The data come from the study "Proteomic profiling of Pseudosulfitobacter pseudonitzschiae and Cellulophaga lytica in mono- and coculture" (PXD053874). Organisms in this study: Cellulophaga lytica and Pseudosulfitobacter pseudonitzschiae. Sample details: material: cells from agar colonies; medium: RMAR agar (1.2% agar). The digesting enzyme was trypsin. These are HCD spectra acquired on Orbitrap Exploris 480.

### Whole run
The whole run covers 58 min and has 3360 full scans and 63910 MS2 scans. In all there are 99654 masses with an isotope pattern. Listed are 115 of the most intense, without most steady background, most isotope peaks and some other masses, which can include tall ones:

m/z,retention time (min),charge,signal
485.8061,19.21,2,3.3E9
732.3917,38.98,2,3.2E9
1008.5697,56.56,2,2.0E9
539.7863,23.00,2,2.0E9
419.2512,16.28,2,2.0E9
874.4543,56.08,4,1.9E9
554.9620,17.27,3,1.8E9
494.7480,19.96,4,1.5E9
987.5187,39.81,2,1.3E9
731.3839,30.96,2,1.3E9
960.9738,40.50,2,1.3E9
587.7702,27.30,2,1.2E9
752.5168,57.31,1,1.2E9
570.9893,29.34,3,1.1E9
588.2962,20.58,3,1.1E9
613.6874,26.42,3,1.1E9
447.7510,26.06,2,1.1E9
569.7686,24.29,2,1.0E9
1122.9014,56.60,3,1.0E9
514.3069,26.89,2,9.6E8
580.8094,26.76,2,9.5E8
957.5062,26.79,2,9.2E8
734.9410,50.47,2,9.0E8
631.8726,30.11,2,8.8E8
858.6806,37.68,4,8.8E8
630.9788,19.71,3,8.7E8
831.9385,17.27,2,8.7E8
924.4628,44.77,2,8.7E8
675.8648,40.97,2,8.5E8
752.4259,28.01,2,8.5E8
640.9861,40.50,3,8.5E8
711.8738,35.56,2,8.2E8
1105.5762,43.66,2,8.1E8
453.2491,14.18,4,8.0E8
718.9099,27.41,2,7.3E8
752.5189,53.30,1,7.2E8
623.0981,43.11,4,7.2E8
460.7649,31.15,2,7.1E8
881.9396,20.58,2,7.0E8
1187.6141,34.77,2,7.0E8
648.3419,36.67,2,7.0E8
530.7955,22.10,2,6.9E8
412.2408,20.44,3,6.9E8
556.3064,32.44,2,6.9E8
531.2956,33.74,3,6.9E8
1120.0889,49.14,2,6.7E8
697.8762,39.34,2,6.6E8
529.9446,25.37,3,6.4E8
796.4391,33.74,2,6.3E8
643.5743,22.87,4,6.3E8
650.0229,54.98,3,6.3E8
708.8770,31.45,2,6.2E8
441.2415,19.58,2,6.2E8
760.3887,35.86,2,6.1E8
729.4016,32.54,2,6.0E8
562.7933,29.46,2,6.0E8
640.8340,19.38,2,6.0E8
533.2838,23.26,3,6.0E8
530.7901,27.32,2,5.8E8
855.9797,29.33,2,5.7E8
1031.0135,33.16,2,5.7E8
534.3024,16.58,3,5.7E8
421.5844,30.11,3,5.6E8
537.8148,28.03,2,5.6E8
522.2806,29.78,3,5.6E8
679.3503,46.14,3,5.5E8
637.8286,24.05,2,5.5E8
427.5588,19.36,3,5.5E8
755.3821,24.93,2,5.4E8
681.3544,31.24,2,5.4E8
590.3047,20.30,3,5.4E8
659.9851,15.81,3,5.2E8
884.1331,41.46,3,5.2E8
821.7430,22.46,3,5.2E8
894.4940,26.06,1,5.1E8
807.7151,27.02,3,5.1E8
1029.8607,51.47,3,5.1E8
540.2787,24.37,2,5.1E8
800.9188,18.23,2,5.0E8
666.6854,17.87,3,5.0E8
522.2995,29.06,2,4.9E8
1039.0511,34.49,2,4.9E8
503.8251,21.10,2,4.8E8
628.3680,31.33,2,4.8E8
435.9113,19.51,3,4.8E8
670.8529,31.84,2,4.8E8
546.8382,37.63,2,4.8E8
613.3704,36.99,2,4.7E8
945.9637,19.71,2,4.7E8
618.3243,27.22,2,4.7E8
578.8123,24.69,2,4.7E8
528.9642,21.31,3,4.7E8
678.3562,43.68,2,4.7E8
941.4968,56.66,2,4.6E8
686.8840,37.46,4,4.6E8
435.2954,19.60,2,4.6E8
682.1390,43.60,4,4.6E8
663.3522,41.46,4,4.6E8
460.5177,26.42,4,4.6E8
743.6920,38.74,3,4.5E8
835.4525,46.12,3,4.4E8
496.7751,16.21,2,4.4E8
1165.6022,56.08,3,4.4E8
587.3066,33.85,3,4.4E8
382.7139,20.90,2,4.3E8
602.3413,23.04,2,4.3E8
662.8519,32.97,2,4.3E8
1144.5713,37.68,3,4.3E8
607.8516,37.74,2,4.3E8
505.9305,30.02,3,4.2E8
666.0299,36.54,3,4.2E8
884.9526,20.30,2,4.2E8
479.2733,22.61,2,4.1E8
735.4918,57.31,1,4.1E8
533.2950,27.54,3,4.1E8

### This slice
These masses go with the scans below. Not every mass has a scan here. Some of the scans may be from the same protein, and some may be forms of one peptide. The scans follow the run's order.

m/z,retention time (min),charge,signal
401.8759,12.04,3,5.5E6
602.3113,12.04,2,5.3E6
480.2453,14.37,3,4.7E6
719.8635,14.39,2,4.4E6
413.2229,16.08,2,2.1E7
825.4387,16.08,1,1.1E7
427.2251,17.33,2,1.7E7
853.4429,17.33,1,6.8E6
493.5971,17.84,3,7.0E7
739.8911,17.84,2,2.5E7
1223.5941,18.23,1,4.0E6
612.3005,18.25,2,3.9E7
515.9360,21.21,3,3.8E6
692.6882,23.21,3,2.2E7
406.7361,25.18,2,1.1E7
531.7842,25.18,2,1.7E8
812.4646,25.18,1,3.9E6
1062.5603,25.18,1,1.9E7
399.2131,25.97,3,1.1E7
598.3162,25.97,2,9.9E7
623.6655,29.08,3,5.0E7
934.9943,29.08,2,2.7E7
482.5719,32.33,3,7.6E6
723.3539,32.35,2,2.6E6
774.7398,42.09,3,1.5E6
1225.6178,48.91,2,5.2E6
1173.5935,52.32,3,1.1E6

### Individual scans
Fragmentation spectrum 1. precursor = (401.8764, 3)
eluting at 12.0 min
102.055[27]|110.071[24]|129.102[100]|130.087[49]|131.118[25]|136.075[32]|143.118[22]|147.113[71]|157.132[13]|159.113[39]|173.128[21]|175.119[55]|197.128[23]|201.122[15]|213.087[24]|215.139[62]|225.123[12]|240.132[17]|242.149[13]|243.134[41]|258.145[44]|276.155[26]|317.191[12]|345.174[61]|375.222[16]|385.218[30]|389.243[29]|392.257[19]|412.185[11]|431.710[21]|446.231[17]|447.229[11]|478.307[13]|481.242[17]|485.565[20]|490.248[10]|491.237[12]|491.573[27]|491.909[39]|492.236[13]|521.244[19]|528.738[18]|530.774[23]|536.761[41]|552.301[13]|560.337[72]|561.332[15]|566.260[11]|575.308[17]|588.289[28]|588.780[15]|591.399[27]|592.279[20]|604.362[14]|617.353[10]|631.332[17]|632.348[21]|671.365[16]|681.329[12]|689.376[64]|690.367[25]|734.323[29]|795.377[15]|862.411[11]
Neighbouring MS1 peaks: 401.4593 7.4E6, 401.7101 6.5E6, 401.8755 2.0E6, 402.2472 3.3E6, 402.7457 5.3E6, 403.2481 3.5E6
Likeliest peptide: LEVKDEDVEK
Match confidence: 0.99
Assigned peaks:
| m/z | ion |
|---|---|
| 102.055 | imm. E |
| 129.102 | y1-H2O |
| 130.087 | y1-NH3 |
| 147.113 | y1 |
| 215.139 | a2 |
| 225.123 | b2-H2O |
| 243.134 | b2 |
| 258.145 | y2-H2O |
| 276.155 | y2 |
| 375.222 | y3 |
| 431.710 | y7^2+ |
| 481.242 | y8^2+ |
| 490.248 | y4 |
| 536.761 | y9-H2O^2+ |
| 734.323 | y6 |
| 862.411 | y7 |

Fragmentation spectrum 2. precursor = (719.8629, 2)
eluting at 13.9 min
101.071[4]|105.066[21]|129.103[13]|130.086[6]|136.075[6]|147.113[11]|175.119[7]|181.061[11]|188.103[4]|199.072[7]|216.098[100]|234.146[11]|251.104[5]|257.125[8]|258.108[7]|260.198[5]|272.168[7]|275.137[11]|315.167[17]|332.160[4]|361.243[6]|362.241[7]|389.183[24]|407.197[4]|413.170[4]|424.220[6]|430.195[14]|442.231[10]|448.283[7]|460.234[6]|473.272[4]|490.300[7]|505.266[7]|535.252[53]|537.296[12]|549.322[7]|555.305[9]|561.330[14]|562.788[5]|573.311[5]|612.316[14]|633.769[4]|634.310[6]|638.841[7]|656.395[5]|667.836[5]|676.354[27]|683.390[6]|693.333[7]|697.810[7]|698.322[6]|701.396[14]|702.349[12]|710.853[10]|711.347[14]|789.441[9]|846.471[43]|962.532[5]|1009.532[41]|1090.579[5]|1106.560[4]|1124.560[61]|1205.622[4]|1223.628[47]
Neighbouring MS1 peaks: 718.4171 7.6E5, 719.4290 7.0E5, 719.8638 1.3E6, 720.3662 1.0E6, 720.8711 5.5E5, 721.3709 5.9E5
Likeliest peptide: SQVDYGLDAQKSK
Match confidence: 0.99
Assigned peaks:
| m/z | ion |
|---|---|
| 101.071 | imm. Q |
| 129.103 | y1-H2O |
| 130.086 | y1-NH3 |
| 136.075 | imm. Y |
| 147.113 | y1 |
| 188.103 | a2 |
| 199.072 | b2-NH3 |
| 216.098 | b2 |
| 234.146 | y2 |
| 315.167 | b3 |
| 362.241 | y3 |
| 413.170 | b4-NH3 |
| 430.195 | b4 |
| 473.272 | y4-NH3 |
| 490.300 | y4 |
| 505.266 | y9^2+ |
| 561.330 | y5 |
| 562.788 | y10^2+ |
| 612.316 | y11^2+ |
| 667.836 | y12-NH3^2+ |
| 676.354 | y6 |
| 710.853 | prec-H2O^2+ |
| 711.347 | prec-NH3^2+ |
| 789.441 | y7 |
| 846.471 | y8 |
| 1009.532 | y9 |
| 1106.560 | y10-H2O |
| 1124.560 | y10 |
| 1205.622 | y11-H2O |
| 1223.628 | y11 |

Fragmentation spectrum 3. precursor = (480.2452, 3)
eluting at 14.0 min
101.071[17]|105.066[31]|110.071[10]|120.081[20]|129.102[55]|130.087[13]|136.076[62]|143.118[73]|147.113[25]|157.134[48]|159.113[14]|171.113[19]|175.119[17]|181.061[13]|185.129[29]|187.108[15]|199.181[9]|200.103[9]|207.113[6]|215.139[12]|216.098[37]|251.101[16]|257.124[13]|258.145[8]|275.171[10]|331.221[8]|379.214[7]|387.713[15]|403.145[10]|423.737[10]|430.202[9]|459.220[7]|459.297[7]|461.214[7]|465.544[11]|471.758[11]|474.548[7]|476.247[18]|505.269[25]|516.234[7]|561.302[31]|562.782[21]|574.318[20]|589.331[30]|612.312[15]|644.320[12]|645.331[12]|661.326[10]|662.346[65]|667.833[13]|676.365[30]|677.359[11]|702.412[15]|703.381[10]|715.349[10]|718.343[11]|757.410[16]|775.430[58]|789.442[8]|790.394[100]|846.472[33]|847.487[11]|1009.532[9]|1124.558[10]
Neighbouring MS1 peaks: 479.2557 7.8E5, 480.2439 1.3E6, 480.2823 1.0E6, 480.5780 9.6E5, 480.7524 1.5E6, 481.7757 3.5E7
Same neutral mass as scan 2, at another charge and at about the same time. The peaks in common include that scan's y6, y7, y8, y9, y9^2+, y10, y10^2+ and y11^2+.
Likeliest peptide: SQVDYGLDAQKSK
Match confidence: 0.99
Assigned peaks:
| m/z | ion |
|---|---|
| 101.071 | imm. Q |
| 129.102 | y1-H2O |
| 130.087 | y1-NH3 |
| 136.076 | imm. Y |
| 147.113 | y1 |
| 216.098 | b2 |
| 423.737 | y8^2+ |
| 505.269 | y9^2+ |
| 562.782 | y10^2+ |
| 612.312 | y11^2+ |
| 667.833 | y12-NH3^2+ |
| 676.365 | y6 |
| 789.442 | y7 |
| 846.472 | y8 |
| 1009.532 | y9 |
| 1124.558 | y10 |

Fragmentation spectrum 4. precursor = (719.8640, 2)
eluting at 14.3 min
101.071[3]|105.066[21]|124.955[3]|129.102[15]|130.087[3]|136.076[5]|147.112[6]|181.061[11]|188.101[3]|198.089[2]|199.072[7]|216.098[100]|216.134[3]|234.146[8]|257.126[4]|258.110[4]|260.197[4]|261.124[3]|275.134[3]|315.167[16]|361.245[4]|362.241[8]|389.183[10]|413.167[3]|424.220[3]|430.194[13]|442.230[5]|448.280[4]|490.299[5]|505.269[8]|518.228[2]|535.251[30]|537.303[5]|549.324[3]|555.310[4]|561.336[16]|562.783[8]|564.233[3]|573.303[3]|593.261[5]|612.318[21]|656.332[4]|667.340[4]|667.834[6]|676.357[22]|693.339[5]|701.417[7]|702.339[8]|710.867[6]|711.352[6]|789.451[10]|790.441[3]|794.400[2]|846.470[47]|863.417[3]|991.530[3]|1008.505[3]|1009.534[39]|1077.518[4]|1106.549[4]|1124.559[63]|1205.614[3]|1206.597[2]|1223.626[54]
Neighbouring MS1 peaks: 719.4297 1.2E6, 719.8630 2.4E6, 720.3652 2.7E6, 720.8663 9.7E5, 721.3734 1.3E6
Same neutral mass as scan 3, in a different charge state and at about the same time. Shared peaks include that scan's y6, y7, y8, y9, y9^2+, y10, y10^2+ and y11^2+.
Likeliest peptide: SQVDYGLDAQKSK
Match confidence: 0.99
Assigned peaks:
| m/z | ion |
|---|---|
| 101.071 | imm. Q |
| 129.102 | y1-H2O |
| 130.087 | y1-NH3 |
| 136.076 | imm. Y |
| 147.112 | y1 |
| 188.101 | a2 |
| 198.089 | b2-H2O |
| 199.072 | b2-NH3 |
| 216.098 | b2 |
| 216.134 | y2-H2O |
| 234.146 | y2 |
| 315.167 | b3 |
| 362.241 | y3 |
| 413.167 | b4-NH3 |
| 430.194 | b4 |
| 490.299 | y4 |
| 505.269 | y9^2+ |
| 561.336 | y5 |
| 562.783 | y10^2+ |
| 593.261 | b5 |
| 612.318 | y11^2+ |
| 667.340 | y12-H2O^2+ |
| 667.834 | y12-NH3^2+ |
| 676.357 | y6 |
| 711.352 | prec-NH3^2+ |
| 789.451 | y7 |
| 846.470 | y8 |
| 991.530 | y9-H2O |
| 1009.534 | y9 |
| 1106.549 | y10-H2O |
| 1124.559 | y10 |
| 1205.614 | y11-H2O |
| 1206.597 | y11-NH3 |
| 1223.626 | y11 |

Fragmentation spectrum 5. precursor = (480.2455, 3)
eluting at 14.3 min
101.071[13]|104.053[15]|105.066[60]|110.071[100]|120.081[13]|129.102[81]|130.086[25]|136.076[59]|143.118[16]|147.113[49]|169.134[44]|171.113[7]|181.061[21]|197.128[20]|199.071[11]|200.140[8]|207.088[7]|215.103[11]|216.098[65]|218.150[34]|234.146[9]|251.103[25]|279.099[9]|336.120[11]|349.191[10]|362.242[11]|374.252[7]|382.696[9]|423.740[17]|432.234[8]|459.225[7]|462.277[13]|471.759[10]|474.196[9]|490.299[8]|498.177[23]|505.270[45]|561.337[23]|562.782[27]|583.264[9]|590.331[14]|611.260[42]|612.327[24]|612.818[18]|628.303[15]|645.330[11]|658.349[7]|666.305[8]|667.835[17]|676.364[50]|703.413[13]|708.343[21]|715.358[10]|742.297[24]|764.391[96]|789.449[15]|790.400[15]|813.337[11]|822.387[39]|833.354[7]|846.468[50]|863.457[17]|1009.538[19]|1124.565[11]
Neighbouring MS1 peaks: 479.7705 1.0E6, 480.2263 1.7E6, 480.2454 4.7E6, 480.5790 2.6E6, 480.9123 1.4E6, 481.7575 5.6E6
The same precursor as scan 3 and at about the same time. Recurring here: scan 3's y7, y8, y8^2+, y9, y9^2+, y10, y10^2+ and y11^2+.
Likeliest peptide: SQVDYGLDAQKSK
Match confidence: 0.99
Assigned peaks:
| m/z | ion |
|---|---|
| 101.071 | imm. Q |
| 129.102 | y1-H2O |
| 130.086 | y1-NH3 |
| 136.076 | imm. Y |
| 147.113 | y1 |
| 199.071 | b2-NH3 |
| 216.098 | b2 |
| 234.146 | y2 |
| 336.120 | int(DYG) |
| 362.242 | y3 |
| 423.740 | y8^2+ |
| 490.299 | y4 |
| 505.270 | y9^2+ |
| 561.337 | y5 |
| 562.782 | y10^2+ |
| 612.327 | y11^2+ |
| 658.349 | y6-H2O |
| 667.835 | y12-NH3^2+ |
| 676.364 | y6 |
| 789.449 | y7 |
| 846.468 | y8 |
| 1009.538 | y9 |
| 1124.565 | y10 |
Likely interfering peptide: HNMDLMAK [z=2] - y2 218.150, y3 349.191, y4 462.277, b4 498.177, b5 611.260, y6 708.343, b7 813.337, y7 822.387

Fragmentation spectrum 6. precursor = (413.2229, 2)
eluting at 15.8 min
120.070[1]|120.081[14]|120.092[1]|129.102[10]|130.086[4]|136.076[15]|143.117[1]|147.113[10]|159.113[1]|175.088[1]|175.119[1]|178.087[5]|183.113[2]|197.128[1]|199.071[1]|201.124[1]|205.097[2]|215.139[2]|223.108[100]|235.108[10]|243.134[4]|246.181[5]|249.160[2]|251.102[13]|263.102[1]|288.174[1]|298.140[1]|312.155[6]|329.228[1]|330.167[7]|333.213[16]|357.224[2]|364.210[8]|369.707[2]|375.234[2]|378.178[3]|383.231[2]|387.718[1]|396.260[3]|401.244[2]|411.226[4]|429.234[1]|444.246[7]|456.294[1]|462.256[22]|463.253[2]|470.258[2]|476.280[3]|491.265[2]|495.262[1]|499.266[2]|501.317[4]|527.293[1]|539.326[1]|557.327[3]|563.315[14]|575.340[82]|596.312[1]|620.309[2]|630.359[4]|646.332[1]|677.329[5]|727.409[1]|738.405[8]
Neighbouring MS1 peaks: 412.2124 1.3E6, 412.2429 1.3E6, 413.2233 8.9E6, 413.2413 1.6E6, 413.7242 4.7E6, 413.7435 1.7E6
Likeliest peptide: SYIESVK
Match confidence: 0.99
Assigned peaks:
| m/z | ion |
|---|---|
| 129.102 | y1-H2O |
| 130.086 | y1-NH3 |
| 136.076 | imm. Y |
| 147.113 | y1 |
| 215.139 | int(IE-CO) |
| 223.108 | a2 |
| 243.134 | int(IE) |
| 246.181 | y2 |
| 251.102 | b2 |
| 288.174 | y5^2+ |
| 312.155 | int(IES-H2O) |
| 330.167 | int(IES) |
| 333.213 | y3 |
| 369.707 | y6^2+ |
| 429.234 | int(IESV) |
| 444.246 | y4-H2O |
| 462.256 | y4 |
| 557.327 | y5-H2O |
| 575.340 | y5 |
| 738.405 | y6 |

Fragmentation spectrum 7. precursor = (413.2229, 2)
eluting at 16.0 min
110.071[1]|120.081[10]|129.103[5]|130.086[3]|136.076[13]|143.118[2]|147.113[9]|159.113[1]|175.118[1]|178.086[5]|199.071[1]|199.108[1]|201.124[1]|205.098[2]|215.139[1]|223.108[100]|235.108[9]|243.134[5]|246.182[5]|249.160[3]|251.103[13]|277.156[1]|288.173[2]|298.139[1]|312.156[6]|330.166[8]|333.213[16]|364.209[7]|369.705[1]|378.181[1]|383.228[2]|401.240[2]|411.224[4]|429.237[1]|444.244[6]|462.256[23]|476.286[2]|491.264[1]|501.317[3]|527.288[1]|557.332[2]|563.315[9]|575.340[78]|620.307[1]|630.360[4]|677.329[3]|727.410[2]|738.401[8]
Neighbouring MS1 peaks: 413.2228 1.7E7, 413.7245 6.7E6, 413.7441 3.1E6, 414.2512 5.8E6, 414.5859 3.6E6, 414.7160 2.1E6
The same precursor as scan 6 and at about the same time. The peaks in common include that scan's y1, y2, y3, y4, y5, y5^2+, y6 and y6^2+.
Likeliest peptide: SYIESVK
Match confidence: 0.99
Assigned peaks:
| m/z | ion |
|---|---|
| 129.103 | y1-H2O |
| 130.086 | y1-NH3 |
| 136.076 | imm. Y |
| 147.113 | y1 |
| 215.139 | int(IE-CO) |
| 223.108 | a2 |
| 243.134 | int(IE) |
| 246.182 | y2 |
| 249.160 | int(YI-CO) |
| 251.103 | b2 |
| 277.156 | int(YI) |
| 288.173 | y5^2+ |
| 312.156 | int(IES-H2O) |
| 330.166 | int(IES) |
| 333.213 | y3 |
| 369.705 | y6^2+ |
| 429.237 | int(IESV) |
| 444.244 | y4-H2O |
| 462.256 | y4 |
| 557.332 | y5-H2O |
| 575.340 | y5 |
| 738.401 | y6 |

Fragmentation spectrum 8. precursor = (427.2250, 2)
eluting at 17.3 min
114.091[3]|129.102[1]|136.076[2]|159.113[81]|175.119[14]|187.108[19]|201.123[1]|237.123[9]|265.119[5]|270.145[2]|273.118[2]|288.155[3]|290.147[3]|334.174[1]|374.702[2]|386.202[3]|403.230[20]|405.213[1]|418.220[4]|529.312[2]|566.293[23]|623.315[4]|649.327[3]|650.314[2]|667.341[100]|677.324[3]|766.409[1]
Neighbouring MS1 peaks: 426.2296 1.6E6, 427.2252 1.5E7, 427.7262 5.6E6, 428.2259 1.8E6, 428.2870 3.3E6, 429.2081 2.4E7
Likeliest peptide: SVTYLDR
Match confidence: 0.99
Assigned peaks:
| m/z | ion |
|---|---|
| 136.076 | imm. Y |
| 159.113 | a2 |
| 175.119 | y1 |
| 187.108 | b2 |
| 201.123 | int(VT) |
| 237.123 | int(TY-CO) |
| 265.119 | int(TY) |
| 270.145 | b3-H2O |
| 273.118 | y2-NH3 |
| 288.155 | b3 |
| 290.147 | y2 |
| 334.174 | y5^2+ |
| 374.702 | y6-H2O^2+ |
| 386.202 | y3-NH3 |
| 403.230 | y3 |
| 418.220 | prec-H2O^2+ |
| 566.293 | y4 |
| 649.327 | y5-H2O |
| 650.314 | y5-NH3 |
| 667.341 | y5 |
| 766.409 | y6 |

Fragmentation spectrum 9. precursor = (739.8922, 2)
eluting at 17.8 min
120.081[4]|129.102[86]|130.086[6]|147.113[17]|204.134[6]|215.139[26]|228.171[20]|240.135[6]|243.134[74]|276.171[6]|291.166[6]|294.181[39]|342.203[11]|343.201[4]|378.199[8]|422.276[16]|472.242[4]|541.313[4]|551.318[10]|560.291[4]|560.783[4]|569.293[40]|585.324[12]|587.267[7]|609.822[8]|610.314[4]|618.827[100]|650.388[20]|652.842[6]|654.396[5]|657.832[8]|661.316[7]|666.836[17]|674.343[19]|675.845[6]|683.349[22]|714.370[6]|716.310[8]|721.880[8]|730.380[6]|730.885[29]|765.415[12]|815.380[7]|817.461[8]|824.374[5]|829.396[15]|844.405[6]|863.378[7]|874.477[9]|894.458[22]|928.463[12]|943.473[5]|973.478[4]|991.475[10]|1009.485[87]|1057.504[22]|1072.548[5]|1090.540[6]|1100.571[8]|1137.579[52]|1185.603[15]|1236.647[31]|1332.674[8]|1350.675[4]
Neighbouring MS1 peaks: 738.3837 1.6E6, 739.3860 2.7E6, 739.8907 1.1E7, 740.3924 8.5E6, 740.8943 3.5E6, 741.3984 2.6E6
Compared with scan 1, the neutral mass is about 275.16 Da heavier. Recurring here: that scan's b2 and y1. Moved by the same mass: scan 1's y2 to 551.318 (y4 here), y3 to 650.388 (y5 here), y4 to 765.415 (y6 here), y6 to 1009.485 (y8 here), y7 to 1137.579 (y9 here).
Likeliest peptide: LEVKDEDVEKFK
Match confidence: 0.99
Assigned peaks:
| m/z | ion |
|---|---|
| 120.081 | imm. F |
| 129.102 | y1-H2O |
| 130.086 | y1-NH3 |
| 147.113 | y1 |
| 215.139 | a2 |
| 228.171 | int(VK) |
| 243.134 | b2 |
| 276.171 | y2-H2O |
| 294.181 | y2 |
| 342.203 | b3 |
| 422.276 | y3 |
| 472.242 | int(EVKD) |
| 551.318 | y4 |
| 560.291 | y9-H2O^2+ |
| 560.783 | y9-NH3^2+ |
| 569.293 | y9^2+ |
| 585.324 | b5 |
| 609.822 | y10-H2O^2+ |
| 610.314 | y10-NH3^2+ |
| 618.827 | y10^2+ |
| 650.388 | y5 |
| 657.832 | b11-H2O^2+ |
| 666.836 | b11^2+ |
| 674.343 | y11-H2O^2+ |
| 683.349 | y11^2+ |
| 714.370 | b6 |
| 730.885 | prec-H2O^2+ |
| 765.415 | y6 |
| 829.396 | b7 |
| 894.458 | y7 |
| 928.463 | b8 |
| 991.475 | y8-H2O |
| 1009.485 | y8 |
| 1057.504 | b9 |
| 1137.579 | y9 |
| 1185.603 | b10 |
| 1236.647 | y10 |
| 1332.674 | b11 |

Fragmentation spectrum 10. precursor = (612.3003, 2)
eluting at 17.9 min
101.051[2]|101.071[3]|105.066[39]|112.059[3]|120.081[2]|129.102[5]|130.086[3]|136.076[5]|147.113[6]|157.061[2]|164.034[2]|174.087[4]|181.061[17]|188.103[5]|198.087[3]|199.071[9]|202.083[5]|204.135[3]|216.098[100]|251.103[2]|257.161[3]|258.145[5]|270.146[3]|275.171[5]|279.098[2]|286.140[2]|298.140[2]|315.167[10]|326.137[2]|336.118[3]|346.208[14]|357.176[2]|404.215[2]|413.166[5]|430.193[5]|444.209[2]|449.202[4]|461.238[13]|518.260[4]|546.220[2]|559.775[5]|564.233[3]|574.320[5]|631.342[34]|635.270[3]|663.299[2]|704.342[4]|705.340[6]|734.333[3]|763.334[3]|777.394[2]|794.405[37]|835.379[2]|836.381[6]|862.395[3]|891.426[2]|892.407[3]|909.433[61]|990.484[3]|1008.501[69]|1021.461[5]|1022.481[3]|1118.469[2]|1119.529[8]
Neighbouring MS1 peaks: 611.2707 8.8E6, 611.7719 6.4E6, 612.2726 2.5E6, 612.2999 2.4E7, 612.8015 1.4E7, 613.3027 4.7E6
Relative to scan 2, this peptide measures about 215.13 Da lighter. Shared peaks include that scan's b2, b3, b4 and y1. Moved by the same mass: that scan's y4 to 275.171 (y2 here), y5 to 346.208 (y3 here), y6 to 461.238 (y4 here), y7 to 574.320 (y5 here), y8 to 631.342 (y6 here).
Likeliest peptide: SQVDYGLDAQK
Match confidence: 0.99
Assigned peaks:
| m/z | ion |
|---|---|
| 101.071 | imm. Q |
| 129.102 | y1-H2O |
| 130.086 | y1-NH3 |
| 136.076 | imm. Y |
| 147.113 | y1 |
| 188.103 | a2 |
| 198.087 | b2-H2O |
| 199.071 | b2-NH3 |
| 216.098 | b2 |
| 251.103 | int(DY-CO) |
| 257.161 | y2-H2O |
| 258.145 | y2-NH3 |
| 275.171 | y2 |
| 279.098 | int(DY) |
| 286.140 | int(GLD) |
| 298.140 | b3-NH3 |
| 315.167 | b3 |
| 336.118 | int(DYG) |
| 346.208 | y3 |
| 357.176 | int(GLDA) |
| 413.166 | b4-NH3 |
| 430.193 | b4 |
| 444.209 | y4-NH3 |
| 449.202 | int(DYGL) |
| 461.238 | y4 |
| 559.775 | y10-H2O^2+ |
| 574.320 | y5 |
| 631.342 | y6 |
| 794.405 | y7 |
| 891.426 | y8-H2O |
| 892.407 | y8-NH3 |
| 909.433 | y8 |
| 990.484 | y9-H2O |
| 1008.501 | y9 |
| 1119.529 | y10-NH3 |
Likely interfering peptide: NSGQMWNAEGK [z=2] - b2 202.083, y2 204.135, y4 404.215, y5 518.260, y6 704.342, y7 835.379

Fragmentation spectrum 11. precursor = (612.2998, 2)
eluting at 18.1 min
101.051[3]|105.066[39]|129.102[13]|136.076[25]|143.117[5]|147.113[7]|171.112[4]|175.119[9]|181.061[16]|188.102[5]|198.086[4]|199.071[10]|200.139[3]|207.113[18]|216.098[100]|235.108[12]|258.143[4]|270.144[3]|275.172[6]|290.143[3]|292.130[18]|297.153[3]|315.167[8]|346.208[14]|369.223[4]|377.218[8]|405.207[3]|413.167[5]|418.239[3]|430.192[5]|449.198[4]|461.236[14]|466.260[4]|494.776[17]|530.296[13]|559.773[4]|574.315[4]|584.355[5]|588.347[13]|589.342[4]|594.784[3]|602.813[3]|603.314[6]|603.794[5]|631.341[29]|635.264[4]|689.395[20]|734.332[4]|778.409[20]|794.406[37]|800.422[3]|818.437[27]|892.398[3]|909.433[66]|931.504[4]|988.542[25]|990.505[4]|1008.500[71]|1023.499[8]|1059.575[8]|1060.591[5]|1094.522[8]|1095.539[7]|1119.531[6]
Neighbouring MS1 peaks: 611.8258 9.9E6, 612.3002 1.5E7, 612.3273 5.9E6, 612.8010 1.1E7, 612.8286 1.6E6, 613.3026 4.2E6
The same precursor as scan 10 and at about the same time. The peaks in common include that scan's y2, y3, y4, y5, y6, y7, y8 and y9.
Likeliest peptide: SQVDYGLDAQK
Match confidence: 0.99
Assigned peaks:
| m/z | ion |
|---|---|
| 129.102 | y1-H2O |
| 136.076 | imm. Y |
| 143.117 | int(GL-CO) |
| 147.113 | y1 |
| 171.112 | int(GL) |
| 188.102 | a2 |
| 198.086 | b2-H2O |
| 199.071 | b2-NH3 |
| 216.098 | b2 |
| 258.143 | y2-NH3 |
| 275.172 | y2 |
| 297.153 | b3-H2O |
| 315.167 | b3 |
| 346.208 | y3 |
| 413.167 | b4-NH3 |
| 430.192 | b4 |
| 461.236 | y4 |
| 559.773 | y10-H2O^2+ |
| 574.315 | y5 |
| 631.341 | y6 |
| 794.406 | y7 |
| 892.398 | y8-NH3 |
| 909.433 | y8 |
| 1008.500 | y9 |
| 1119.531 | y10-NH3 |

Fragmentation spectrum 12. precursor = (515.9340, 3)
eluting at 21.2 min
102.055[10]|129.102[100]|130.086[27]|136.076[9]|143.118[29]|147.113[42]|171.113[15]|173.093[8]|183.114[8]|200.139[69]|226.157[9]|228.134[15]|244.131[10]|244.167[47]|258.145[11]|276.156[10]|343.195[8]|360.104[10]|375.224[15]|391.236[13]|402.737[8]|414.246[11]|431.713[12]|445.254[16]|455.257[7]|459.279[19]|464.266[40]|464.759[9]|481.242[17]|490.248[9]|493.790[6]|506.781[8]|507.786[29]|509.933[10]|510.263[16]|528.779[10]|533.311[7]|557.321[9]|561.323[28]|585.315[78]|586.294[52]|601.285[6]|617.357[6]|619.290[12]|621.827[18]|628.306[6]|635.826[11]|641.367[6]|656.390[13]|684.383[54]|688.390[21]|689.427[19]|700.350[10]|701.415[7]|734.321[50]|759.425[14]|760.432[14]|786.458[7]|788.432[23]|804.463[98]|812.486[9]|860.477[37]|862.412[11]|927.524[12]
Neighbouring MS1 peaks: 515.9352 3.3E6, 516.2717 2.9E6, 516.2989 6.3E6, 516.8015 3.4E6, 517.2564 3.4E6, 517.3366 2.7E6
Against scan 1, this peptide measures about 342.17 Da heavier. Recurring here: scan 1's y1, y2, y3, y4, y6, y7, y7^2+ and y8^2+. Moved by the same mass: that scan's b2 to 585.315 (b4 here).
Likeliest peptide: WRLEVKDEDVEK
Match confidence: 0.99
Assigned peaks:
| m/z | ion |
|---|---|
| 102.055 | imm. E |
| 129.102 | y1-H2O |
| 130.086 | y1-NH3 |
| 147.113 | y1 |
| 258.145 | y2-H2O |
| 276.156 | y2 |
| 360.104 | int(DED) |
| 375.224 | y3 |
| 431.713 | y7^2+ |
| 455.257 | b7-H2O^2+ |
| 481.242 | y8^2+ |
| 490.248 | y4 |
| 509.933 | prec-H2O^3+ |
| 510.263 | prec-NH3^3+ |
| 528.779 | b8^2+ |
| 557.321 | a4 |
| 585.315 | b4 |
| 586.294 | b9^2+ |
| 601.285 | y5-H2O |
| 619.290 | y5 |
| 635.826 | b10^2+ |
| 656.390 | a5 |
| 684.383 | b5 |
| 700.350 | b11^2+ |
| 734.321 | y6 |
| 812.486 | b6 |
| 862.412 | y7 |

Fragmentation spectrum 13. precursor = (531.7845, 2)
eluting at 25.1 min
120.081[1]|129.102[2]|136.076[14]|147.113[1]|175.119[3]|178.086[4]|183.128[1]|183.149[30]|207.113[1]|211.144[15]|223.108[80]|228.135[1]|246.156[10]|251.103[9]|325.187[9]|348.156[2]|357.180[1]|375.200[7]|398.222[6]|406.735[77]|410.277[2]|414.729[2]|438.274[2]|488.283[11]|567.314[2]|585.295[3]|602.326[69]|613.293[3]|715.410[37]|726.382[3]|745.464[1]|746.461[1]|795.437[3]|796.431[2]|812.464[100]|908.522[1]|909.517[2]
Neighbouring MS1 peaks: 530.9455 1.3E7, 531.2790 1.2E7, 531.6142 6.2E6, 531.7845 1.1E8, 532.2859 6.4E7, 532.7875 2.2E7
Likeliest peptide: SYPLNIEAR
Match confidence: 0.99
Assigned peaks:
| m/z | ion |
|---|---|
| 136.076 | imm. Y |
| 175.119 | y1 |
| 183.149 | int(PL-CO) |
| 211.144 | int(PL) |
| 223.108 | a2 |
| 228.135 | int(LN) |
| 246.156 | y2 |
| 251.103 | b2 |
| 325.187 | int(PLN) |
| 348.156 | b3 |
| 357.180 | int(NIE) |
| 375.200 | y3 |
| 398.222 | y7-NH3^2+ |
| 406.735 | y7^2+ |
| 438.274 | int(PLNI) |
| 488.283 | y4 |
| 567.314 | int(PLNIE) |
| 585.295 | y5-NH3 |
| 602.326 | y5 |
| 715.410 | y6 |
| 795.437 | y7-NH3 |
| 812.464 | y7 |

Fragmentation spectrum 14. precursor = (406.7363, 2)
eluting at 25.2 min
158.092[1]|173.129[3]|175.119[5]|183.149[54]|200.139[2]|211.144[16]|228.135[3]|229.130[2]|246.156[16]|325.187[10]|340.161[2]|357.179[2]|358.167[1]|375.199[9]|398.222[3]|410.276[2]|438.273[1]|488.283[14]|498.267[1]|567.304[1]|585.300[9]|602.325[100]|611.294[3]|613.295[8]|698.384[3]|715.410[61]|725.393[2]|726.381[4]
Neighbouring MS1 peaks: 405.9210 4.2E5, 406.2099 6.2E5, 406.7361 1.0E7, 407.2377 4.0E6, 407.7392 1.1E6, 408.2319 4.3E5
Relative to scan 13, the neutral mass is about 250.10 Da lighter. The two peak together, so the shorter may have broken off the longer in the ion source. The peaks in common include scan 13's y1, y2, y3, y4, y5 and y6.
Likeliest peptide: PLNIEAR
Match confidence: 0.99
Assigned peaks:
| m/z | ion |
|---|---|
| 158.092 | y1-NH3 |
| 175.119 | y1 |
| 183.149 | a2 |
| 200.139 | int(LN-CO) |
| 211.144 | b2 |
| 228.135 | int(LN) |
| 229.130 | y2-NH3 |
| 246.156 | y2 |
| 325.187 | b3 |
| 357.179 | int(NIE) |
| 375.199 | y3 |
| 398.222 | prec-NH3^2+ |
| 410.276 | a4 |
| 438.273 | b4 |
| 488.283 | y4 |
| 585.300 | y5-NH3 |
| 602.325 | y5 |
| 698.384 | y6-NH3 |
| 715.410 | y6 |

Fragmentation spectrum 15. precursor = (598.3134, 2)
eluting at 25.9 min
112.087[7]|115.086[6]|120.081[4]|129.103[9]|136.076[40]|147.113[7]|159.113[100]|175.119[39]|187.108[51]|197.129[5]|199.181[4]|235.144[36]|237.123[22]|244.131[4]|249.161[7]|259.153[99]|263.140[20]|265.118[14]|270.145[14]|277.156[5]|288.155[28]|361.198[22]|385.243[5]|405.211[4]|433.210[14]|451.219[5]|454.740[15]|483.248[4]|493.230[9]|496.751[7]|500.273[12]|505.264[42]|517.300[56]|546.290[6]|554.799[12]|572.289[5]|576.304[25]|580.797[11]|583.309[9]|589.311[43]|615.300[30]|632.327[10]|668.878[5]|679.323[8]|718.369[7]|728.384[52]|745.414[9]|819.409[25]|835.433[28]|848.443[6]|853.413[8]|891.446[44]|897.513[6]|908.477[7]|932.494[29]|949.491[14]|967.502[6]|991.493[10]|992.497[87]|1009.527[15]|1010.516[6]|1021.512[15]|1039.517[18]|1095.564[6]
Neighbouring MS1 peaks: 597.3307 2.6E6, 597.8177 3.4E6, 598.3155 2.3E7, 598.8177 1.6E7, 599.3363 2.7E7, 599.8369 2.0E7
Compared with scan 8, the neutral mass is about 342.18 Da heavier. Shared peaks include scan 8's b2, b3 and y1. Moved by the same mass, divided by the ion's charge: that scan's y2 to 632.327 (y4 here), y3 to 745.414 (y5 here), y4 to 908.477 (y6 here), y5 to 1009.527 (y7 here), y5^2+ to 505.264 (y7^2+ here).
Likeliest peptide: SVTYLDRWR
Match confidence: 0.99
Assigned peaks:
| m/z | ion |
|---|---|
| 112.087 | imm. R-NH3 |
| 136.076 | imm. Y |
| 159.113 | a2 |
| 175.119 | y1 |
| 187.108 | b2 |
| 237.123 | int(TY-CO) |
| 249.161 | int(YL-CO) |
| 265.118 | int(TY) |
| 270.145 | b3-H2O |
| 277.156 | int(YL) |
| 288.155 | b3 |
| 361.198 | y2 |
| 433.210 | b4-H2O |
| 451.219 | b4 |
| 454.740 | y6^2+ |
| 493.230 | int(TYLD) |
| 496.751 | y7-NH3^2+ |
| 500.273 | y3-NH3 |
| 505.264 | y7^2+ |
| 517.300 | y3 |
| 546.290 | b5-H2O |
| 554.799 | y8^2+ |
| 589.311 | prec-H2O^2+ |
| 615.300 | y4-NH3 |
| 632.327 | y4 |
| 728.384 | y5-NH3 |
| 745.414 | y5 |
| 835.433 | b7 |
| 891.446 | y6-NH3 |
| 908.477 | y6 |
| 992.497 | y7-NH3 |
| 1009.527 | y7 |
| 1021.512 | b8 |

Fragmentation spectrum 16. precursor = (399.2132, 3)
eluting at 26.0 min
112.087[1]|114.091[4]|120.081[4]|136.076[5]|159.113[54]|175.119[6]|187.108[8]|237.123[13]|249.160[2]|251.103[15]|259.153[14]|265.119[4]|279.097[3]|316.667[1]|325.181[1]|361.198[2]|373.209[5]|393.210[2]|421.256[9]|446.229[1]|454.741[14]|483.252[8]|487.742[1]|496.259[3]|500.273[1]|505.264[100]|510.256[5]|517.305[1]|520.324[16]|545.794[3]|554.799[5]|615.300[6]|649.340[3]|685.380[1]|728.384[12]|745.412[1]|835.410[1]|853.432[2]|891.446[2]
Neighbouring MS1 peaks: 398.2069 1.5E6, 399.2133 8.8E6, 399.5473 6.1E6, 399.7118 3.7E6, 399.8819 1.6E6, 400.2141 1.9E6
The same neutral mass as scan 15, in a different charge state and at about the same time. Recurring here: that scan's b2, y1, y2, y3, y5, y6^2+, y7^2+ and y8^2+.
Likeliest peptide: SVTYLDRWR
Match confidence: 0.99
Assigned peaks:
| m/z | ion |
|---|---|
| 112.087 | imm. R-NH3 |
| 136.076 | imm. Y |
| 159.113 | a2 |
| 175.119 | y1 |
| 187.108 | b2 |
| 237.123 | int(TY-CO) |
| 259.153 | y3^2+ |
| 265.119 | int(TY) |
| 316.667 | y4^2+ |
| 361.198 | y2 |
| 373.209 | y5^2+ |
| 393.210 | prec-H2O^3+ |
| 446.229 | y6-NH3^2+ |
| 454.741 | y6^2+ |
| 496.259 | y7-H2O^2+ |
| 500.273 | y3-NH3 |
| 505.264 | y7^2+ |
| 517.305 | y3 |
| 545.794 | y8-H2O^2+ |
| 554.799 | y8^2+ |
| 615.300 | y4-NH3 |
| 728.384 | y5-NH3 |
| 745.412 | y5 |
| 891.446 | y6-NH3 |

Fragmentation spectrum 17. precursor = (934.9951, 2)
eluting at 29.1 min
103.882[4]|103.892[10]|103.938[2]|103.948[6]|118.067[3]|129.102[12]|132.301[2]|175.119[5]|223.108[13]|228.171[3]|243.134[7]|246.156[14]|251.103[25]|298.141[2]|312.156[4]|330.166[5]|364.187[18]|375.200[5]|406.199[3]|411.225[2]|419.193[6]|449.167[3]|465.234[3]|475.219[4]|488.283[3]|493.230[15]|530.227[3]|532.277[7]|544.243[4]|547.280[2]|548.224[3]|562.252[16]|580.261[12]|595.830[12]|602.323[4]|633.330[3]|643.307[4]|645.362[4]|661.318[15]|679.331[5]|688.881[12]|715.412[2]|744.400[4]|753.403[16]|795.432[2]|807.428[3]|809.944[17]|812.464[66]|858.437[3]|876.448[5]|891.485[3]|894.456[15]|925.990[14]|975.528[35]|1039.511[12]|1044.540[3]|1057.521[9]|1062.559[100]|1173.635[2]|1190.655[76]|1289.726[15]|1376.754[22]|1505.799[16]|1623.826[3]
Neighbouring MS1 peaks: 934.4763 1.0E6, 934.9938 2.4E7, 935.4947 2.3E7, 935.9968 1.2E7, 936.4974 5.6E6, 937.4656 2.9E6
Relative to scan 13, this peptide measures about 806.42 Da heavier. The peaks in common include that scan's b2, y1, y2, y3, y4, y5, y6 and y7. Shifted by that mass, divided by the ion's charge: scan 13's y7^2+ to 809.944 (y14^2+ here).
Likeliest peptide: SYIESVKSYPLNIEAR
Match confidence: 0.99
Assigned peaks:
| m/z | ion |
|---|---|
| 175.119 | y1 |
| 223.108 | a2 |
| 228.171 | int(VK) |
| 243.134 | int(IE) |
| 246.156 | y2 |
| 251.103 | b2 |
| 312.156 | int(IES-H2O) |
| 330.166 | int(IES) |
| 364.187 | b3 |
| 375.200 | y3 |
| 406.199 | int(YIE) |
| 465.234 | a4 |
| 475.219 | b4-H2O |
| 488.283 | y4 |
| 493.230 | b4 |
| 562.252 | b5-H2O |
| 580.261 | b5 |
| 595.830 | y10^2+ |
| 602.323 | y5 |
| 645.362 | y11^2+ |
| 661.318 | b6-H2O |
| 679.331 | b6 |
| 688.881 | y12^2+ |
| 715.412 | y6 |
| 744.400 | y13-H2O^2+ |
| 753.403 | y13^2+ |
| 795.432 | y7-NH3 |
| 807.428 | b7 |
| 809.944 | y14^2+ |
| 812.464 | y7 |
| 876.448 | b8-H2O |
| 894.456 | b8 |
| 925.990 | prec-H2O^2+ |
| 975.528 | y8 |
| 1039.511 | b9-H2O |
| 1044.540 | y9-H2O |
| 1057.521 | b9 |
| 1062.559 | y9 |
| 1173.635 | y10-NH3 |
| 1190.655 | y10 |
| 1289.726 | y11 |
| 1376.754 | y12 |
| 1505.799 | y13 |
| 1623.826 | b14 |

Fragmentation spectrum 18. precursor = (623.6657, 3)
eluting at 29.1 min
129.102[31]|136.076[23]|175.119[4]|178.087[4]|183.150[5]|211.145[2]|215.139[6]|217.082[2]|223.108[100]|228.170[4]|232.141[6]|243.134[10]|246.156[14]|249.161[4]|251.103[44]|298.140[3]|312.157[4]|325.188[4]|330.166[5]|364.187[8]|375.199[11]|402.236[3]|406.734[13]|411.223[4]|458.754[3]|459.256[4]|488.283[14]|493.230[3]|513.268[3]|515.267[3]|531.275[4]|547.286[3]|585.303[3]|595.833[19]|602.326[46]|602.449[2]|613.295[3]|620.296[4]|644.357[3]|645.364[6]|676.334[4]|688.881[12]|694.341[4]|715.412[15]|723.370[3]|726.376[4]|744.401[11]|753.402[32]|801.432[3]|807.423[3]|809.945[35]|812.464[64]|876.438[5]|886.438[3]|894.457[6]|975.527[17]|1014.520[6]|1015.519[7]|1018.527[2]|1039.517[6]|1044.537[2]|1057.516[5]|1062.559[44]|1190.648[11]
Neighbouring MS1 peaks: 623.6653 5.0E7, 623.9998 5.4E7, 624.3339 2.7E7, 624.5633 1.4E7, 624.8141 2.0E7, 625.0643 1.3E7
The same neutral mass as scan 17, in a different charge state and at about the same time. Recurring here: scan 17's y8, y9, y10, y10^2+, y11^2+, y12^2+, y13^2+ and y14^2+.
Likeliest peptide: SYIESVKSYPLNIEAR
Match confidence: 0.99
Assigned peaks:
| m/z | ion |
|---|---|
| 136.076 | imm. Y |
| 175.119 | y1 |
| 183.150 | int(PL-CO) |
| 211.145 | int(PL) |
| 215.139 | int(IE-CO) |
| 217.082 | int(ES) |
| 223.108 | a2 |
| 228.170 | int(VK) |
| 243.134 | int(IE) |
| 246.156 | y2 |
| 251.103 | b2 |
| 312.157 | int(IES-H2O) |
| 325.188 | int(PLN) |
| 330.166 | int(IES) |
| 364.187 | b3 |
| 375.199 | y3 |
| 402.236 | int(SVKS) |
| 406.734 | y7^2+ |
| 488.283 | y4 |
| 493.230 | b4 |
| 585.303 | y5-NH3 |
| 595.833 | y10^2+ |
| 602.326 | y5 |
| 645.364 | y11^2+ |
| 688.881 | y12^2+ |
| 715.412 | y6 |
| 744.401 | y13-H2O^2+ |
| 753.402 | y13^2+ |
| 801.432 | y14-NH3^2+ |
| 807.423 | b7 |
| 809.945 | y14^2+ |
| 812.464 | y7 |
| 876.438 | b8-H2O |
| 894.457 | b8 |
| 975.527 | y8 |
| 1039.517 | b9-H2O |
| 1057.516 | b9 |
| 1062.559 | y9 |
| 1190.648 | y10 |

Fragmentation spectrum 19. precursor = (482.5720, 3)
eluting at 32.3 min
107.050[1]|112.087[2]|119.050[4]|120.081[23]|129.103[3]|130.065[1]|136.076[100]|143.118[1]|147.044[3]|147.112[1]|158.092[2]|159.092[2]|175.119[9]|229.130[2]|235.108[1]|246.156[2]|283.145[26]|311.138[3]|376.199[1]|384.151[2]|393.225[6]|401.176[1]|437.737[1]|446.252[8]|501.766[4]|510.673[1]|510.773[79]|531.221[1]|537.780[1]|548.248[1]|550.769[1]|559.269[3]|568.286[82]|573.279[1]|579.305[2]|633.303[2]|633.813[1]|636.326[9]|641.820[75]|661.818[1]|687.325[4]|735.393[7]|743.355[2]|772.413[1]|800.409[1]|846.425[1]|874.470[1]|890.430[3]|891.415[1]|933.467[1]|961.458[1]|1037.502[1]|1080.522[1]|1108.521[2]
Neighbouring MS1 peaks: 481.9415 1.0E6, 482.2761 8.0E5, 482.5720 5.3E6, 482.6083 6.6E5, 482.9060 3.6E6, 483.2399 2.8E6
Likeliest peptide: YFDERVGWFAR
Match confidence: 0.99
Assigned peaks:
| m/z | ion |
|---|---|
| 112.087 | imm. R-NH3 |
| 120.081 | imm. F |
| 136.076 | imm. Y |
| 158.092 | y1-NH3 |
| 159.092 | imm. W |
| 175.119 | y1 |
| 229.130 | y2-NH3 |
| 246.156 | y2 |
| 283.145 | a2 |
| 311.138 | b2 |
| 376.199 | y3-NH3 |
| 393.225 | y3 |
| 401.176 | int(DER) |
| 437.737 | y7-NH3^2+ |
| 446.252 | y7^2+ |
| 501.766 | y8-H2O^2+ |
| 510.773 | y8^2+ |
| 548.248 | int(FDER) |
| 568.286 | y9^2+ |
| 579.305 | y4 |
| 633.303 | y10-NH3^2+ |
| 636.326 | y5 |
| 641.820 | y10^2+ |
| 735.393 | y6 |
| 874.470 | y7-NH3 |

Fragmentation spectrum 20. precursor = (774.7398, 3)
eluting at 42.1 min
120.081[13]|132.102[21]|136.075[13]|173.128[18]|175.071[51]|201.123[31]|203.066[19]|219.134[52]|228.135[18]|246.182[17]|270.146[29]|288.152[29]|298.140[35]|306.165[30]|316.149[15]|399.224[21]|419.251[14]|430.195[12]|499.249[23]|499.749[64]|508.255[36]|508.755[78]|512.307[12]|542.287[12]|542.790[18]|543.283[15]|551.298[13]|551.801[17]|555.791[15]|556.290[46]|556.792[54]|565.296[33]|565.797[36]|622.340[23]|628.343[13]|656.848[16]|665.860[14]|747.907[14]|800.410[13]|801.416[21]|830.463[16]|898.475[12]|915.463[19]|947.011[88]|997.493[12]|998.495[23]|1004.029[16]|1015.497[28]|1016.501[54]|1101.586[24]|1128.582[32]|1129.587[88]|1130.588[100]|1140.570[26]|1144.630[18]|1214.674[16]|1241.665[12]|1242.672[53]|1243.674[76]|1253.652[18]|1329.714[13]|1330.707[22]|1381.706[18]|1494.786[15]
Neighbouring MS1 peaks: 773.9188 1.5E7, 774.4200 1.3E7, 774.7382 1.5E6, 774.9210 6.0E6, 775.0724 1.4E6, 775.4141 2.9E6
Likeliest peptide: DSLNPTTVIQINDFFQKDVK
Match confidence: 0.90
Assigned peaks:
| m/z | ion |
|---|---|
| 120.081 | imm. F |
| 175.071 | a2 |
| 203.066 | b2 |
| 246.182 | y2 |
| 288.152 | a3 |
| 298.140 | b3-H2O |
| 316.149 | b3 |
| 399.224 | int(PTTV) |
| 430.195 | b4 |
| 512.307 | int(PTTVI) |
| 551.298 | int(FFQK) |
| 747.907 | y12^2+ |
| 898.475 | y15^2+ |
| 947.011 | y16^2+ |
| 1004.029 | y17^2+ |
| 1140.570 | y9 |
| 1253.652 | y10 |
| 1381.706 | y11 |
| 1494.786 | y12 |

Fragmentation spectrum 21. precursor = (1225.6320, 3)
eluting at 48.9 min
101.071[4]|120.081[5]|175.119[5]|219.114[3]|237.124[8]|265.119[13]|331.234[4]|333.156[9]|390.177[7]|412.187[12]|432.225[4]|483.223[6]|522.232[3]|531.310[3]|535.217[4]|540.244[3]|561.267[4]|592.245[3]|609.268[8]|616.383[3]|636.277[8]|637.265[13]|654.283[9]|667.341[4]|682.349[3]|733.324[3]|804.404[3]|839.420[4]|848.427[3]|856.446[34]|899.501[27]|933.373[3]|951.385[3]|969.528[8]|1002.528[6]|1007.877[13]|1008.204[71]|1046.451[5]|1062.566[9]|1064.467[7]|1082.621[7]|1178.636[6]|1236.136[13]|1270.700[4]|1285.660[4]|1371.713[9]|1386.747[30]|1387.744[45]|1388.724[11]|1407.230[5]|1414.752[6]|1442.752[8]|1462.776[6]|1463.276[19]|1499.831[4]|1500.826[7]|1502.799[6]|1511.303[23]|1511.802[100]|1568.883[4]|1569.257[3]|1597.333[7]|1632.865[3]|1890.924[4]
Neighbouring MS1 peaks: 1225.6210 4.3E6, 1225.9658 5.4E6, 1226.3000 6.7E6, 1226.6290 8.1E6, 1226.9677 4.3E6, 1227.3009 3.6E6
Likeliest peptide: TYFAGNPPSNSALGSITIEINNSMILLPNNPMKR
Match confidence: 0.90
Assigned peaks:
| m/z | ion |
|---|---|
| 120.081 | imm. F |
| 175.119 | y1 |
| 237.124 | a2 |
| 265.119 | b2 |
| 390.177 | int(FAGN) |
| 412.187 | b3 |
| 483.223 | b4 |
| 522.232 | b5-H2O |
| 531.310 | y4 |
| 540.244 | b5 |
| 636.277 | b6-H2O |
| 637.265 | b6-NH3 |
| 654.283 | b6 |
| 733.324 | b7-H2O |
| 839.420 | y7-NH3 |
| 856.446 | y7 |
| 969.528 | y8 |
| 1082.621 | y9 |
| 1462.776 | y27^2+ |
| 1463.276 | y27^2+ isotope |
| 1502.799 | y28-NH3^2+ |
| 1511.303 | y28^2+ |
Likely interfering peptide: GFQVEGDSMLPNLYPGEWVLAK [z=2] - y3 331.234, b3 333.156, b4 432.225, b5 561.267, y5 616.383, y8 899.501, b9 951.385, y9 1062.566, b10 1064.467, y12 1386.747, y13 1499.831

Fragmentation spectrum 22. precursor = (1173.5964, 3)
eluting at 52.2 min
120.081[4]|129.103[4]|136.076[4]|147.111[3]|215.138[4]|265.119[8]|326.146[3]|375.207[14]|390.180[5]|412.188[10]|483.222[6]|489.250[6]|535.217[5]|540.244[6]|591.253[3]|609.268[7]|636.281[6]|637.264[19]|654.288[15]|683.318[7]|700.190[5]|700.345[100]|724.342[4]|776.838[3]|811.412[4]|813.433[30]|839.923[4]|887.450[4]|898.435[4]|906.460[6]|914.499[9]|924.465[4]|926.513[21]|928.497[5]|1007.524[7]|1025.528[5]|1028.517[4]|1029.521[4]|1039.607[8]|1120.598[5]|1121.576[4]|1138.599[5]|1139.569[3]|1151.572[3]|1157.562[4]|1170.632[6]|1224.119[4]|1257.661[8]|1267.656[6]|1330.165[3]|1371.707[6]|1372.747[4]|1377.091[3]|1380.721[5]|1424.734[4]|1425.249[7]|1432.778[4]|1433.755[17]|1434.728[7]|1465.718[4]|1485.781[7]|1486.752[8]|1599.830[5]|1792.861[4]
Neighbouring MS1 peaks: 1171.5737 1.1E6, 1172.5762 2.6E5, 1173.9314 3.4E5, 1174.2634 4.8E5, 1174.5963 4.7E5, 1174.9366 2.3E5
Relative to scan 21, this peptide measures about 156.11 Da lighter. The peaks in common include that scan's b2, b3, b4, b5 and b6. Shifted by that mass: that scan's y4 to 375.207 (y3 here), y7 to 700.345 (y6 here), y8 to 813.433 (y7 here), y9 to 926.513 (y8 here).
Likeliest peptide: TYFAGNPPSNSALGSITIEINNSMILLPNNPMK
Match confidence: 0.99
Assigned peaks:
| m/z | ion |
|---|---|
| 120.081 | imm. F |
| 129.103 | y1-H2O |
| 136.076 | imm. Y |
| 147.111 | y1 |
| 215.138 | int(IT) |
| 265.119 | b2 |
| 326.146 | int(PNN) |
| 375.207 | y3 |
| 390.180 | int(FAGN) |
| 412.188 | b3 |
| 483.222 | b4 |
| 489.250 | y4 |
| 540.244 | b5 |
| 636.281 | b6-H2O |
| 637.264 | b6-NH3 |
| 654.288 | b6 |
| 683.318 | y6-NH3 |
| 700.345 | y6 |
| 813.433 | y7 |
| 926.513 | y8 |
| 1039.607 | y9 |
| 1170.632 | y10 |
| 1257.661 | y11 |
| 1371.707 | y12 |
| 1424.734 | y27-NH3^2+ |
| 1485.781 | y13 |

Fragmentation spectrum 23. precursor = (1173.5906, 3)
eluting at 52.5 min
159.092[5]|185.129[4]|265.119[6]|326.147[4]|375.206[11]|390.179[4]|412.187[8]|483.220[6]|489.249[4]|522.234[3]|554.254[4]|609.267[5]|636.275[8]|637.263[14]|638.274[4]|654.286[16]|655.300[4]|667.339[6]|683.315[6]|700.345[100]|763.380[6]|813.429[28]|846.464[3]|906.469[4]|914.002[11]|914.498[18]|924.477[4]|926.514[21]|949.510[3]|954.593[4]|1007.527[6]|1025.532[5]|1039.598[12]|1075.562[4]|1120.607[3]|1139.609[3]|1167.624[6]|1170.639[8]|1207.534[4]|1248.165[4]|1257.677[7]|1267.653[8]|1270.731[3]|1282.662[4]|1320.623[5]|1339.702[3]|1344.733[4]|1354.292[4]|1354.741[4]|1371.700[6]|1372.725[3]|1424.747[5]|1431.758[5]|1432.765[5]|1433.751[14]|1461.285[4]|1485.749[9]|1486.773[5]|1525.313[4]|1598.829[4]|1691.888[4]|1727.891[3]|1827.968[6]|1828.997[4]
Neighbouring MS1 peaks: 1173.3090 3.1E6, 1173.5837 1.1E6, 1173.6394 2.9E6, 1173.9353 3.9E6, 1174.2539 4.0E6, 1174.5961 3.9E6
The same precursor as scan 22 and at about the same time. Recurring here: scan 22's y6, y7, y8, y9, y10, y11, y12 and y13.
Likeliest peptide: TYFAGNPPSNSALGSITIEINNSMILLPNNPMK
Match confidence: 0.90
Assigned peaks:
| m/z | ion |
|---|---|
| 185.129 | int(AL) |
| 265.119 | b2 |
| 326.147 | int(PNN) |
| 375.206 | y3 |
| 390.179 | int(FAGN) |
| 412.187 | b3 |
| 483.220 | b4 |
| 489.249 | y4 |
| 522.234 | b5-H2O |
| 554.254 | int(PPSNSA) |
| 636.275 | b6-H2O |
| 637.263 | b6-NH3 |
| 654.286 | b6 |
| 683.315 | y6-NH3 |
| 700.345 | y6 |
| 813.429 | y7 |
| 926.514 | y8 |
| 1039.598 | y9 |
| 1170.639 | y10 |
| 1207.534 | b12 |
| 1257.677 | y11 |
| 1320.623 | b13 |
| 1371.700 | y12 |
| 1424.747 | y27-NH3^2+ |
| 1485.749 | y13 |
| 1598.829 | y14 |
| 1727.891 | y15 |

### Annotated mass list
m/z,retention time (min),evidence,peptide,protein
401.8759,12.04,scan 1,LEVKDEDVEK,Zinc-dependent metalloprotease (F0RBB3)
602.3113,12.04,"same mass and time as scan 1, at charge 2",LEVKDEDVEK,Zinc-dependent metalloprotease (F0RBB3)
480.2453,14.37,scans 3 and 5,SQVDYGLDAQKSK,Zinc-dependent metalloprotease (F0RBB3)
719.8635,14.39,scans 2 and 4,SQVDYGLDAQKSK,Zinc-dependent metalloprotease (F0RBB3)
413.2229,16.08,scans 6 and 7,SYIESVK,Zinc-dependent metalloprotease (F0RBB3)
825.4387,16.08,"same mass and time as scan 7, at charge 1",SYIESVK,Zinc-dependent metalloprotease (F0RBB3)
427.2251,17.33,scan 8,SVTYLDR,Zinc-dependent metalloprotease (F0RBB3)
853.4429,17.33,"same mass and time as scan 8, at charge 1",SVTYLDR,Zinc-dependent metalloprotease (F0RBB3)
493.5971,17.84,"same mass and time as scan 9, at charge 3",LEVKDEDVEKFK,Zinc-dependent metalloprotease (F0RBB3)
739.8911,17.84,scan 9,LEVKDEDVEKFK,Zinc-dependent metalloprotease (F0RBB3)
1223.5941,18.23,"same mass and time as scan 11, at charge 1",SQVDYGLDAQK,Zinc-dependent metalloprotease (F0RBB3)
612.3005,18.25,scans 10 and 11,SQVDYGLDAQK,Zinc-dependent metalloprotease (F0RBB3)
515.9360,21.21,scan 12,WRLEVKDEDVEK,Zinc-dependent metalloprotease (F0RBB3)
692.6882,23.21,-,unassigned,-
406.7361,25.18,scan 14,PLNIEAR,Zinc-dependent metalloprotease (F0RBB3)
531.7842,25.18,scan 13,SYPLNIEAR,Zinc-dependent metalloprotease (F0RBB3)
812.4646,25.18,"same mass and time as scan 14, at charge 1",PLNIEAR,Zinc-dependent metalloprotease (F0RBB3)
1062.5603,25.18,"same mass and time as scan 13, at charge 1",SYPLNIEAR,Zinc-dependent metalloprotease (F0RBB3)
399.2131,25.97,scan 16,SVTYLDRWR,Zinc-dependent metalloprotease (F0RBB3)
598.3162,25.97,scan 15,SVTYLDRWR,Zinc-dependent metalloprotease (F0RBB3)
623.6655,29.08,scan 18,SYIESVKSYPLNIEAR,Zinc-dependent metalloprotease (F0RBB3)
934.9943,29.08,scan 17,SYIESVKSYPLNIEAR,Zinc-dependent metalloprotease (F0RBB3)
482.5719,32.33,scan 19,YFDERVGWFAR,Zinc-dependent metalloprotease (F0RBB3)
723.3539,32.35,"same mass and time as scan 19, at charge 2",YFDERVGWFAR,Zinc-dependent metalloprotease (F0RBB3)
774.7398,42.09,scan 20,DSLNPTTVIQINDFFQKDVK,Zinc-dependent metalloprotease (F0RBB3)
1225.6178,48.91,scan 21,TYFAGNPPSNSALGSITIEINNSMILLPNNPMKR,Zinc-dependent metalloprotease (F0RBB3)
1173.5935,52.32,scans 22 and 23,TYFAGNPPSNSALGSITIEINNSMILLPNNPMK,Zinc-dependent metalloprotease (F0RBB3)

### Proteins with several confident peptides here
- Scans 1, 2, 3, 4, 5, 6, 7, 8, 9, 10, 11, 12, 13, 14, 15, 16, 17, 18, 19, 20, 21, 22 and 23: 15 peptides of Zinc-dependent metalloprotease (Celly_0681, F0RBB3). These scans cover residues 166-185, 207-222, 226-259 and 261-305 of its 826 residues.